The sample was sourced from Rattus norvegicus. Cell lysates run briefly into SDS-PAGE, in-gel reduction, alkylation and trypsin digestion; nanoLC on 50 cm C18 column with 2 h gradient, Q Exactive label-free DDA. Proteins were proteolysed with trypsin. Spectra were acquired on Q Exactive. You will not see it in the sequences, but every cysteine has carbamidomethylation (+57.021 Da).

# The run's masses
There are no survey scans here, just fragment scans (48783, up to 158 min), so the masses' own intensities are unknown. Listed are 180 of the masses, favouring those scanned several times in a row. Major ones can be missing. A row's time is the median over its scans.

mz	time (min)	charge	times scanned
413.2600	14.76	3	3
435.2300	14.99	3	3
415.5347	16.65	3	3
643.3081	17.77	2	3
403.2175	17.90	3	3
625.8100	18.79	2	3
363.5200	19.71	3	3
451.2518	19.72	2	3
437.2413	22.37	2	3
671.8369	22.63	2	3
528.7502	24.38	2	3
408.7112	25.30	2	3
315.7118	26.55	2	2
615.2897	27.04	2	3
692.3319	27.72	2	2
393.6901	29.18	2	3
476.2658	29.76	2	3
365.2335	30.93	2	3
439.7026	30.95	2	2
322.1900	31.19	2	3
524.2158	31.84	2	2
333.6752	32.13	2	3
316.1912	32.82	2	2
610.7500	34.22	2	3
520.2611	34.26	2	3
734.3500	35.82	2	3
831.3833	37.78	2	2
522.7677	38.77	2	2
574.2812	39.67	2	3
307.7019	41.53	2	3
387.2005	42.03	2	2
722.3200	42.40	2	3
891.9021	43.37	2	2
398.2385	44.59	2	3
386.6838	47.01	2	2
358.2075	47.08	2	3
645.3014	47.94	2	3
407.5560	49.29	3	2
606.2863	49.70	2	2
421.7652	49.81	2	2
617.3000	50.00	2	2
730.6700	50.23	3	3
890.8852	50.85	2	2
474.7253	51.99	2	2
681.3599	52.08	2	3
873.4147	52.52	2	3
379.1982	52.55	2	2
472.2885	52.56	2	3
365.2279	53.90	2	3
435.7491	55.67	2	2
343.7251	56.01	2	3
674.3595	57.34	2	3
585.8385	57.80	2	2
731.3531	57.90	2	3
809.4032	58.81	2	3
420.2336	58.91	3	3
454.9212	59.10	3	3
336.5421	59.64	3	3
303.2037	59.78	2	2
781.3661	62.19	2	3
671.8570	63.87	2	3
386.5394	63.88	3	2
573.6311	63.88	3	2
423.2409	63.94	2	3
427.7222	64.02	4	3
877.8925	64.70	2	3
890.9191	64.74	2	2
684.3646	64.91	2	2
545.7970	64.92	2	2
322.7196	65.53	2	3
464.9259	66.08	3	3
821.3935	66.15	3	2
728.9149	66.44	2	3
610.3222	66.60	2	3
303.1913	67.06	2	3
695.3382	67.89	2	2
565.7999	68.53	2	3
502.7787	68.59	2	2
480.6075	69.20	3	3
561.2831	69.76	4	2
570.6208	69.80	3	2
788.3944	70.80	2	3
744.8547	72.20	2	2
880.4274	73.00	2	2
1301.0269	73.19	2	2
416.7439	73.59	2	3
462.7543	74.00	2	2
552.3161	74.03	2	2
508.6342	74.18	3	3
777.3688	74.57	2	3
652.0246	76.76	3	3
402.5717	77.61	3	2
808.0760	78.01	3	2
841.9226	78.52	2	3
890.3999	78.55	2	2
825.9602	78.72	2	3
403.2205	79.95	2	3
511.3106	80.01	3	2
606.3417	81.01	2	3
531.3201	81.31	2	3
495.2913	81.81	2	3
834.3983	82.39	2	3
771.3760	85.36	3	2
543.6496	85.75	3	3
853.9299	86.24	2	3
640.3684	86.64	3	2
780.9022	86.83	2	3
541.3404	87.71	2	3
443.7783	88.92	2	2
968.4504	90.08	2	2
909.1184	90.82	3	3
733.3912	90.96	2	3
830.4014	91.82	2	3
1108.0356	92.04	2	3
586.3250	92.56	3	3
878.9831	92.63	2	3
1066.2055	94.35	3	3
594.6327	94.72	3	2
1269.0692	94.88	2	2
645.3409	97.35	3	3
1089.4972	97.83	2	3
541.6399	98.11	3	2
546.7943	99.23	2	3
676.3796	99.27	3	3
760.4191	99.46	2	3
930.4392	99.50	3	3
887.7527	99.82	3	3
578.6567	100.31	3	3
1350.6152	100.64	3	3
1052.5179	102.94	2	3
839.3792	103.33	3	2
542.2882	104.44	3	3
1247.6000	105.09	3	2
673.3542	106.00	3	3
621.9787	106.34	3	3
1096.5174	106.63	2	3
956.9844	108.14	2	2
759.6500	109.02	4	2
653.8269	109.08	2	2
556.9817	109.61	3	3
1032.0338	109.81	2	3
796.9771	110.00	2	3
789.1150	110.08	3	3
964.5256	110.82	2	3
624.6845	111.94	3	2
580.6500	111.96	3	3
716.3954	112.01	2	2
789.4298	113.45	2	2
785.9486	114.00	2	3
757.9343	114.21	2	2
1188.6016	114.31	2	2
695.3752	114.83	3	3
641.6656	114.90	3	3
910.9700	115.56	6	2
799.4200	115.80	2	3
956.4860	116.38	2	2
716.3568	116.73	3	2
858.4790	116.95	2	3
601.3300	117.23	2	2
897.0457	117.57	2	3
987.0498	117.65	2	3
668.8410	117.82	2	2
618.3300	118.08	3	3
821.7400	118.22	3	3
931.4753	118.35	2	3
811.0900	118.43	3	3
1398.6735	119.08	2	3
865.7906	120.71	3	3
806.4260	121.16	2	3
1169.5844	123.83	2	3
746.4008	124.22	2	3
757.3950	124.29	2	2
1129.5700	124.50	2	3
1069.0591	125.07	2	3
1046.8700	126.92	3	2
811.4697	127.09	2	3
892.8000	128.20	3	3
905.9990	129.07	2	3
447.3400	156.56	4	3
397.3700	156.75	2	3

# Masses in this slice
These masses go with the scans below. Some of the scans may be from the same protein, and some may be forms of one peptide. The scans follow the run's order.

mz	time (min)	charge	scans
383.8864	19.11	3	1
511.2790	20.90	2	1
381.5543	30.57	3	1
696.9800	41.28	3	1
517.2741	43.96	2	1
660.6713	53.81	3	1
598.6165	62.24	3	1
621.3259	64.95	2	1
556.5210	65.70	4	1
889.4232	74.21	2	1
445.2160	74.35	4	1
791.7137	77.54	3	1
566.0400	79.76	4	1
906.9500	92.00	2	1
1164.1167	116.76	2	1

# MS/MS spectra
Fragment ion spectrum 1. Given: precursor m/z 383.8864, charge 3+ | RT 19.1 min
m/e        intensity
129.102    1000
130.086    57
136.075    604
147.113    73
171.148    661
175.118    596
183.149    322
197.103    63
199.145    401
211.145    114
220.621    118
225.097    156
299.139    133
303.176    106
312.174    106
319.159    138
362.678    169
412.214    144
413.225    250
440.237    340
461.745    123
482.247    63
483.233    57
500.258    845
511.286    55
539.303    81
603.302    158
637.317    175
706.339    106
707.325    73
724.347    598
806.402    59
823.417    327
Identified fragments: 175.12 is y1 +R, 312.17 is y2 +H, 413.23 is y3 +T, 500.26 is y4 +S, 637.32 is y5 +H, 319.16 is y5^2, 724.35 is y6 +S, 362.68 is y6^2, 823.42 is y7 +V, 412.21 is y7^2, 461.75 is y8^2 +V, 511.29 is y9^2 +V, 482.25 is y4-H2O, 483.23 is y4-NH3, 706.34 is y6-H2O, 707.33 is y6-NH3, 211.15 is b2-NH3, 171.15 is int(VV-CO), 197.10 is int(SH-CO), 199.15 is int(VV), 225.10 is int(SH)
Suggested sequence: KVVVSHSTHR
Confidence: 0.99
Other candidates: -
Source protein: Eukaryotic translation initiation factor 3 subunit M (Eif3m, A6HNV6)

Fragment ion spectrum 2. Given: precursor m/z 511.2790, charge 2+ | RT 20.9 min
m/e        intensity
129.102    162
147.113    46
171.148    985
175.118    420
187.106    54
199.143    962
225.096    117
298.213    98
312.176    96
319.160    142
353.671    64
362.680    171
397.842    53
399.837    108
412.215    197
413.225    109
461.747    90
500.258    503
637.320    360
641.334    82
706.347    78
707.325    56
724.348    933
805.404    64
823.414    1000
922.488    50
Relative to scan 1, the neutral mass is about 128.09 Da lighter. Shared peaks include that scan's y4, y5, y5^2, y6, y6^2, y7, y7^2 and y8^2.
Identified fragments: 175.12 is y1 +R, 312.18 is y2 +H, 413.23 is y3 +T, 500.26 is y4 +S, 637.32 is y5 +H, 319.16 is y5^2, 724.35 is y6 +S, 362.68 is y6^2, 823.41 is y7 +V, 412.22 is y7^2, 922.49 is y8 +V, 461.75 is y8^2, 199.14 is b2 +VV, 298.21 is b3 +V, 706.35 is y6-H2O, 707.33 is y6-NH3, 353.67 is y6-H2O^2, 805.40 is y7-H2O, 171.15 is a2, 187.11 is int(VS), 225.10 is int(SH)
Suggested sequence: VVVSHSTHR
Confidence: 0.99
Other candidates: -
Source protein: Eukaryotic translation initiation factor 3 subunit M (Eif3m, A6HNV6)

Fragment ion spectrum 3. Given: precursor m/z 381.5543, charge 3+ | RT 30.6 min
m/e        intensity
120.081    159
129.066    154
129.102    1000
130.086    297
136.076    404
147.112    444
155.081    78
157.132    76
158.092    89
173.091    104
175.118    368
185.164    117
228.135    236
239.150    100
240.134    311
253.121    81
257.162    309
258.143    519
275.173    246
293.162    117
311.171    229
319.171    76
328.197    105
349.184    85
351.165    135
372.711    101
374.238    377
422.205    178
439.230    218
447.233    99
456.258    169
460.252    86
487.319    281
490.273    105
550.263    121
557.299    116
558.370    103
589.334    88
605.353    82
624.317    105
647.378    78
Identified fragments: 147.11 is y1 +K, 275.17 is y2 +Q, 374.24 is y3 +V, 487.32 is y4 +L, 558.37 is y5 +A, 258.14 is b2 +EK, 129.10 is y1-H2O, 130.09 is y1-NH3, 257.16 is y2-H2O, 240.13 is b2-H2O, 311.17 is b3-H2O, 439.23 is b4-H2O, 490.27 is b9-NH3^2, 328.20 is int(KAQ), 456.26 is int(KAQQ)
Suggested sequence: EKAQQALVQK
Confidence: 0.99
Other candidates: -
Source protein: ATP synthase peripheral stalk subunit b, mitochondrial (Atp5pb, P19511)

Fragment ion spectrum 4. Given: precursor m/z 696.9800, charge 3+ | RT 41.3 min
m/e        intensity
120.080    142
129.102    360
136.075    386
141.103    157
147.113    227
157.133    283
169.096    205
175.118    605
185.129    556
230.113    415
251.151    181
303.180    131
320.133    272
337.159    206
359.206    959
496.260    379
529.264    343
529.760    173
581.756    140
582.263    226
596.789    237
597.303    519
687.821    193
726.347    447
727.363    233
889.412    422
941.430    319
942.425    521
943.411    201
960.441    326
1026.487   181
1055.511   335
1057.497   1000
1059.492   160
Identified fragments: 175.12 is y1 +R, 359.21 is y3 +PS, 496.26 is y4 +H, 597.30 is y5 +T, 726.35 is y6 +E, 889.41 is y7 +Y, 960.44 is y8 +A, 1057.50 is y9 +P, 185.13 is b2 +LA, 529.26 is b5 +TQN(deam), 942.43 is y8-H2O, 943.41 is y8-NH3, 157.13 is a2, 141.10 is int(AP-CO), 169.10 is int(AP), 230.11 is int(TQ), 136.08 is Y immonium
Suggested sequence: LATQN(deam)GDGSDAPAYETHPSR isolated at M+1
Confidence: 0.75
Other candidates: LATQNGDGSDAPAYETHPSR isolated at M+2 (confidence 0.10); none of these (confidence 0.15)
Either deamidation, or the instrument picked a heavier isotope.
Source protein: Torsin-1A-interacting protein 1 (Tor1aip1, Q5PQX1)

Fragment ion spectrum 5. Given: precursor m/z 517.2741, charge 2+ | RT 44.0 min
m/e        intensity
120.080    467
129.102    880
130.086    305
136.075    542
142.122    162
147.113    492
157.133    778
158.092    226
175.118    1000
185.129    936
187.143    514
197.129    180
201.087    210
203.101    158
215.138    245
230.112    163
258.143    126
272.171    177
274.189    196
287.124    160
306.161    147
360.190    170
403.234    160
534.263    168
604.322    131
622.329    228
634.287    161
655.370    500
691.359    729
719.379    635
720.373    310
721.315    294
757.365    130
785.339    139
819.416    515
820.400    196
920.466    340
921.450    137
Identified fragments: 175.12 is y1 +R, 306.16 is y2 +M, 604.32 is y5 +NAI, 691.36 is y6 +S, 819.42 is y7 +Q, 920.47 is y8 +T, 215.14 is b2 +IT, 158.09 is y1-NH3, 197.13 is b2-H2O, 187.14 is a2
Suggested sequence: ITQSNAIMR
Confidence: 0.99
Other candidates: -
Source protein: Glutathione S-transferase Mu 1 (Gstm1, P04905)

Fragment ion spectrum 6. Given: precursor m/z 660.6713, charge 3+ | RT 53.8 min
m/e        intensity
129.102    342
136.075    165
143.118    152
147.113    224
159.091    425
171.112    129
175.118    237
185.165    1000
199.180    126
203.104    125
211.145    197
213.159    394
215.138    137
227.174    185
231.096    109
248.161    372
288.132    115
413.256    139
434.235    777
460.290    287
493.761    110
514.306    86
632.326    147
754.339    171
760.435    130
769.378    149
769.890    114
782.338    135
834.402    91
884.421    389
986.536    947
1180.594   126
Identified fragments: 175.12 is y1 +R, 460.29 is y4 +AIT, 632.33 is y6 +GD, 760.44 is y7 +K, 986.54 is y9 +PE, 493.76 is y9^2, 1180.59 is y11 +GH, 769.38 is y14^2 +DEL, 884.42 is y16^2 +TE, 213.16 is b2 +VL, 185.17 is a2, 143.12 is int(LG-CO), 171.11 is int(LG), 215.14 is int(LT), 231.10 is int(TE)
Suggested sequence: VLTEDELGHPEKGDAITR
Confidence: 0.90
Other candidates: -
Source protein: Farnesyl pyrophosphate synthase (Fdps, P05369)

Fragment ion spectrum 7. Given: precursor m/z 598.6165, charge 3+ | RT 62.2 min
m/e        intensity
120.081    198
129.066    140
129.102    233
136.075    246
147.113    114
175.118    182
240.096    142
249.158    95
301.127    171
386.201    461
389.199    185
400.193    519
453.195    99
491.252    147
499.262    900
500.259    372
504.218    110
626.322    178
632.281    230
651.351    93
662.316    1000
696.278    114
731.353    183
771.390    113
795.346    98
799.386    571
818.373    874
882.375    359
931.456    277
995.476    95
Identified fragments: 175.12 is y1 +R, 453.20 is y3 +M(ox)M, 696.28 is y5 +QD, 795.35 is y6 +V, 882.38 is y7 +S, 995.48 is y8 +I, 499.26 is b4, 662.32 is b5 +Y, 799.39 is b6 +H, 400.19 is b6^2, 500.26 is b8^2 +IS, 504.22 is y4-CH4SO, 632.28 is y5-CH4SO, 731.35 is y6-CH4SO, 491.25 is b8-H2O^2, 771.39 is a6, 301.13 is int(YH), 136.08 is Y immonium
Suggested sequence: NRLDYHISVQDM(ox)MR
Confidence: 0.55
Other candidates: NRLDYHISVQDMM(ox)R (confidence 0.45)
The site of the modification is ambiguous.
Source protein: ATP synthase peripheral stalk subunit b, mitochondrial (Atp5pb, P19511)

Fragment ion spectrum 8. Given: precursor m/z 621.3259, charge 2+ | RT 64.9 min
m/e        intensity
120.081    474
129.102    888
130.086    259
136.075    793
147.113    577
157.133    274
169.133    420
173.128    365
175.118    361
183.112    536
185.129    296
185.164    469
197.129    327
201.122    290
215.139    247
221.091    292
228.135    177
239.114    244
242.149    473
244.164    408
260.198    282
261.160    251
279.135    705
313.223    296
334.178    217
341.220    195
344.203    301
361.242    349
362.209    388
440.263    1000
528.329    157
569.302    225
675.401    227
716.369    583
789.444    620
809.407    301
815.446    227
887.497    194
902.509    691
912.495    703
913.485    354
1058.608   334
Identified fragments: 175.12 is y1 +R, 440.26 is y4 +PPA, 569.30 is y5 +E, 716.37 is y6 +F, 815.45 is y7 +V, 912.50 is y8 +P, 201.12 is b2 +VT, 183.11 is b2-H2O, 173.13 is a2, 120.08 is F immonium
Suggested sequence: VTEPVFEPPAR
Confidence: 0.99
Other candidates: -
Source protein: Matrix remodeling-associated protein 8 (Mxra8, Q5XI43)

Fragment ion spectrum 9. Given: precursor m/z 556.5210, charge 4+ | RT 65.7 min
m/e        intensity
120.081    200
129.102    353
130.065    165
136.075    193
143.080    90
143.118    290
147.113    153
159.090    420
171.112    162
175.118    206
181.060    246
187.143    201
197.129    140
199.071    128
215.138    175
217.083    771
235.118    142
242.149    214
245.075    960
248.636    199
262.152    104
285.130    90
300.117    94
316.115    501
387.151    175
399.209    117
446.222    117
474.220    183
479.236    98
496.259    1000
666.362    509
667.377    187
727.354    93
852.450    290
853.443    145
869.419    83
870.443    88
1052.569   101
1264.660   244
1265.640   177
Identified fragments: 175.12 is y1 +R, 262.15 is y2 +S, 399.21 is y3 +H, 496.26 is y4 +P, 248.64 is y4^2, 666.36 is y6 +GL, 852.45 is y7 +W, 1052.57 is y9 +SL, 1264.66 is y11 +PD, 869.42 is y16^2, 245.08 is b2 +DE, 316.12 is b3 +A, 387.15 is b4 +A, 479.24 is y4-NH3, 217.08 is a2, 143.08 is int(AA), 143.12 is int(AV-CO), 171.11 is int(AV), 235.12 is int(HP), 242.15 is int(AAV), 300.12 is int(PDS), 159.09 is W immonium
Suggested sequence: DEAAVAAGHHPDSLWGLPHSR
Confidence: 0.99
Other candidates: -
Source protein: Torsin-1A-interacting protein 1 (Tor1aip1, Q5PQX1)

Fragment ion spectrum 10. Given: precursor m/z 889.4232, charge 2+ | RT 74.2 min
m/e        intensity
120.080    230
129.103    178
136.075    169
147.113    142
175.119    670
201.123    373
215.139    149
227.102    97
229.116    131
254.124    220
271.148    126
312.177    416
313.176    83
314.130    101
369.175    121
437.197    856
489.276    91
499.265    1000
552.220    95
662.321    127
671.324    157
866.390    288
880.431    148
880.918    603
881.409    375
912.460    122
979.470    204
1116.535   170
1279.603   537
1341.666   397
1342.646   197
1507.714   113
Identified fragments: 175.12 is y1 +R, 437.20 is y3 +MM, 552.22 is y4 +D, 866.39 is y7 +SVQ, 979.47 is y8 +I, 1116.54 is y9 +H, 1279.60 is y10 +Y, 1507.71 is y12 +LD, 271.15 is b2 +NR, 499.27 is b4 +LD, 662.32 is b5 +Y, 912.46 is b7 +HI, 1341.67 is b11, 671.32 is b11^2, 254.12 is b2-NH3, 880.43 is precursor-H2O^2, 880.92 is precursor-NH3^2, 201.12 is int(IS), 229.12 is int(LD), 136.08 is Y immonium
Suggested sequence: NRLDYHISVQDMMR
Confidence: 0.99
Other candidates: -
Source protein: ATP synthase peripheral stalk subunit b, mitochondrial (Atp5pb, P19511)

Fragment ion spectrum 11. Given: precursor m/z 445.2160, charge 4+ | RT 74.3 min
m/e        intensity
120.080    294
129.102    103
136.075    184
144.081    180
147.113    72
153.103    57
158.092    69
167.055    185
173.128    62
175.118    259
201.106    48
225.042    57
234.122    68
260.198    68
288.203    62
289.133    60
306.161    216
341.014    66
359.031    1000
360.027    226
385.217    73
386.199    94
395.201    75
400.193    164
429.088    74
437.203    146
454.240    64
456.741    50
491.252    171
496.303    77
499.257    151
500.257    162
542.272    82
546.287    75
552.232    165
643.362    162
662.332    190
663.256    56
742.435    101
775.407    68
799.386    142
The same neutral mass as scan 10, in a different charge state and at about the same time. The peaks in common include that scan's b4, b5, y1, y3 and y4.
Identified fragments: 175.12 is y1 +R, 306.16 is y2 +M, 437.20 is y3 +M, 552.23 is y4 +D, 499.26 is b4, 662.33 is b5 +Y, 799.39 is b6 +H, 400.19 is b6^2, 456.74 is b7^2 +I, 500.26 is b8^2 +S, 158.09 is y1-NH3, 289.13 is y2-NH3, 663.26 is y5-NH3, 491.25 is b8-H2O^2, 136.08 is Y immonium
Suggested sequence: NRLDYHISVQDMMR
Confidence: 0.99
Other candidates: -
Source protein: ATP synthase peripheral stalk subunit b, mitochondrial (Atp5pb, P19511)

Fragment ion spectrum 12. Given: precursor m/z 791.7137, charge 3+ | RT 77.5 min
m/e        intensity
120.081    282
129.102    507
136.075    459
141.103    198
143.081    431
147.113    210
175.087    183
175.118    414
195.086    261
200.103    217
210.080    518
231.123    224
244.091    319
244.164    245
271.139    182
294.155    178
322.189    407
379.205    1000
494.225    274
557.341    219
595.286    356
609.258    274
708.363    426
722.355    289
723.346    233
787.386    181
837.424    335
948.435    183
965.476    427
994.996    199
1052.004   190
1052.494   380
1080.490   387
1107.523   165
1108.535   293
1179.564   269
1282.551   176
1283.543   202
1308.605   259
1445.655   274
Identified fragments: 175.12 is y1 +R, 322.19 is y2 +F, 379.21 is y3 +G, 595.29 is y5 +TD, 708.36 is y6 +L, 837.42 is y7 +E, 965.48 is y8 +Q, 1080.49 is y9 +D, 1179.56 is y10 +V, 1308.61 is y11 +E, 1445.66 is y12 +H, 723.35 is y12^2, 787.39 is y13^2 +K, 1052.00 is y18^2, 143.08 is b2 +AA, 271.14 is b3 +Q, 948.44 is y8-NH3, 1107.52 is y19-NH3^2, 200.10 is int(AQ), 244.09 is int(QD), 120.08 is F immonium
Suggested sequence: AAQDSDLVKHEVDQELTDGFR
Confidence: 0.99
Other candidates: -
Source protein: Torsin-1A-interacting protein 1 (Tor1aip1, Q5PQX1)

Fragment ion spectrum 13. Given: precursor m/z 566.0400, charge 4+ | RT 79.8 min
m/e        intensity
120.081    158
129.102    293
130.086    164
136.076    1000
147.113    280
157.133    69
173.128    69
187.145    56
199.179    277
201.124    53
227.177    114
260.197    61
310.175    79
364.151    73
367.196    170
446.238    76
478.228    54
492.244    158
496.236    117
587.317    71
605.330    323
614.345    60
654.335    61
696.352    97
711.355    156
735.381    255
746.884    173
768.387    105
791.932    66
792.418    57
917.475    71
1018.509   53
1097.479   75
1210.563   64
Identified fragments: none made
Suggested sequence: no peptide assigned

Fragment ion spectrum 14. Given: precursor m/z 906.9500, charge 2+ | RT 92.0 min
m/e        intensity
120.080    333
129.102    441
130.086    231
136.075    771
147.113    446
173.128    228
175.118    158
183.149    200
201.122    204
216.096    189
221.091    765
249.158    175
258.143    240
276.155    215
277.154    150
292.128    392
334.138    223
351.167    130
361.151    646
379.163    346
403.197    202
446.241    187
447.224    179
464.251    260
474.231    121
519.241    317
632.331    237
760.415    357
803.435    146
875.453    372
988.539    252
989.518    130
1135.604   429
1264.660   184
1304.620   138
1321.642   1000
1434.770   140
Identified fragments: 147.11 is y1 +K, 276.16 is y2 +E, 519.24 is y4 +NE, 632.33 is y5 +L, 760.42 is y6 +K, 875.45 is y7 +D, 988.54 is y8 +I, 1135.60 is y9 +F, 1264.66 is y10 +E, 1321.64 is y11 +G, 1434.77 is y12 +I, 221.09 is b2 +YG, 292.13 is b3 +A, 379.16 is b4 +S, 129.10 is y1-H2O, 130.09 is y1-NH3, 258.14 is y2-H2O, 1304.62 is y11-NH3, 361.15 is b4-H2O, 474.23 is b5-H2O, 351.17 is a4, 173.13 is int(SI-CO), 201.12 is int(SI), 216.10 is int(GAS), 334.14 is int(GEF), 447.22 is int(IGEF), 120.08 is F immonium, 136.08 is Y immonium
Suggested sequence: YGASIGEFIDKLNEEK
Confidence: 0.99
Other candidates: -
Source protein: ATP synthase peripheral stalk subunit b, mitochondrial (Atp5pb, P19511)

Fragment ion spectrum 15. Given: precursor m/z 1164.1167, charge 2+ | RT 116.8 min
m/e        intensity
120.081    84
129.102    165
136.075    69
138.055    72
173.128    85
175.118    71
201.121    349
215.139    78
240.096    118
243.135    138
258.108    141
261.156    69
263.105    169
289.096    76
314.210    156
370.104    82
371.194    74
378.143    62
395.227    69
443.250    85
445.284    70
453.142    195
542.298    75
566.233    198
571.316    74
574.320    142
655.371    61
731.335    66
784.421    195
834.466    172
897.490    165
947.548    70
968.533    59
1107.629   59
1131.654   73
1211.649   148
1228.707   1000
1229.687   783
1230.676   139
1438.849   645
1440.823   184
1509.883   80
Identified fragments: 261.16 is y2 +NK, 445.28 is y4 +LA, 574.32 is y5 +E, 834.47 is y7 +FL, 947.55 is y8 +I, 1131.65 is y10 +PS, 1228.71 is y11 +P, 1438.85 is y13 +PL, 1509.88 is y14 +A, 201.12 is b2 +SL, 314.21 is b3 +I, 443.25 is b4 +E, 571.32 is b5 +Q, 731.34 is b6 +C, 129.10 is y1-H2O, 1211.65 is y11-NH3, 173.13 is a2, 215.14 is int(IE-CO), 243.14 is int(IE), 258.11 is int(EQ), 289.10 is int(QC), 371.19 is int(IEQ), 395.23 is int(LPPS), 542.30 is int(PPSIF), 120.08 is F immonium
Suggested sequence: SLIEQCSAPLPPSIFLELANK
Confidence: 0.99
Other candidates: -
Source protein: Farnesyl pyrophosphate synthase (Fdps, P05369)

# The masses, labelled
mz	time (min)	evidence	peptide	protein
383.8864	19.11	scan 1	KVVVSHSTHR	Eif3m
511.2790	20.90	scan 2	VVVSHSTHR	Eif3m
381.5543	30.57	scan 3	EKAQQALVQK	Atp5pb
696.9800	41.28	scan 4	LATQN(deam)GDGSDAPAYETHPSR isolated at M+1 (uncertain)	Tor1aip1
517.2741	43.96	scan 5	ITQSNAIMR	Gstm1
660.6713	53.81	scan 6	VLTEDELGHPEKGDAITR	Fdps
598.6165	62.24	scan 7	NRLDYHISVQDM(ox)MR (site uncertain)	Atp5pb
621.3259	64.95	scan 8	VTEPVFEPPAR	Mxra8
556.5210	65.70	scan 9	DEAAVAAGHHPDSLWGLPHSR	Tor1aip1
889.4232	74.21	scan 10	NRLDYHISVQDMMR	Atp5pb
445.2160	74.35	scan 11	NRLDYHISVQDMMR	Atp5pb
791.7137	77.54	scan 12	AAQDSDLVKHEVDQELTDGFR	Tor1aip1
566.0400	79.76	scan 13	not assigned	-
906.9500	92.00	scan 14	YGASIGEFIDKLNEEK	Atp5pb
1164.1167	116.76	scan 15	SLIEQCSAPLPPSIFLELANK	Fdps

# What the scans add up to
- Scans 1 and 2: 2 peptides of Eukaryotic translation initiation factor 3 subunit M (Eif3m, A6HNV6). These scans cover residues 331-340 of its 374 residues.
- Scans 3, 7, 10, 11 and 14: 3 peptides of ATP synthase peripheral stalk subunit b, mitochondrial (Atp5pb, P19511). These scans cover residues 116-131, 153-162 and 195-208 of its 256 residues.
- Scans 4, 9 and 12: 3 peptides of Torsin-1A-interacting protein 1 (Tor1aip1, Q5PQX1). These scans cover residues 32-51, 247-267 and 450-470 of its 583 residues.
- Scans 6 and 15: 2 peptides of Farnesyl pyrophosphate synthase (Fdps, P05369). These scans cover residues 27-44 and 327-347 of its 353 residues.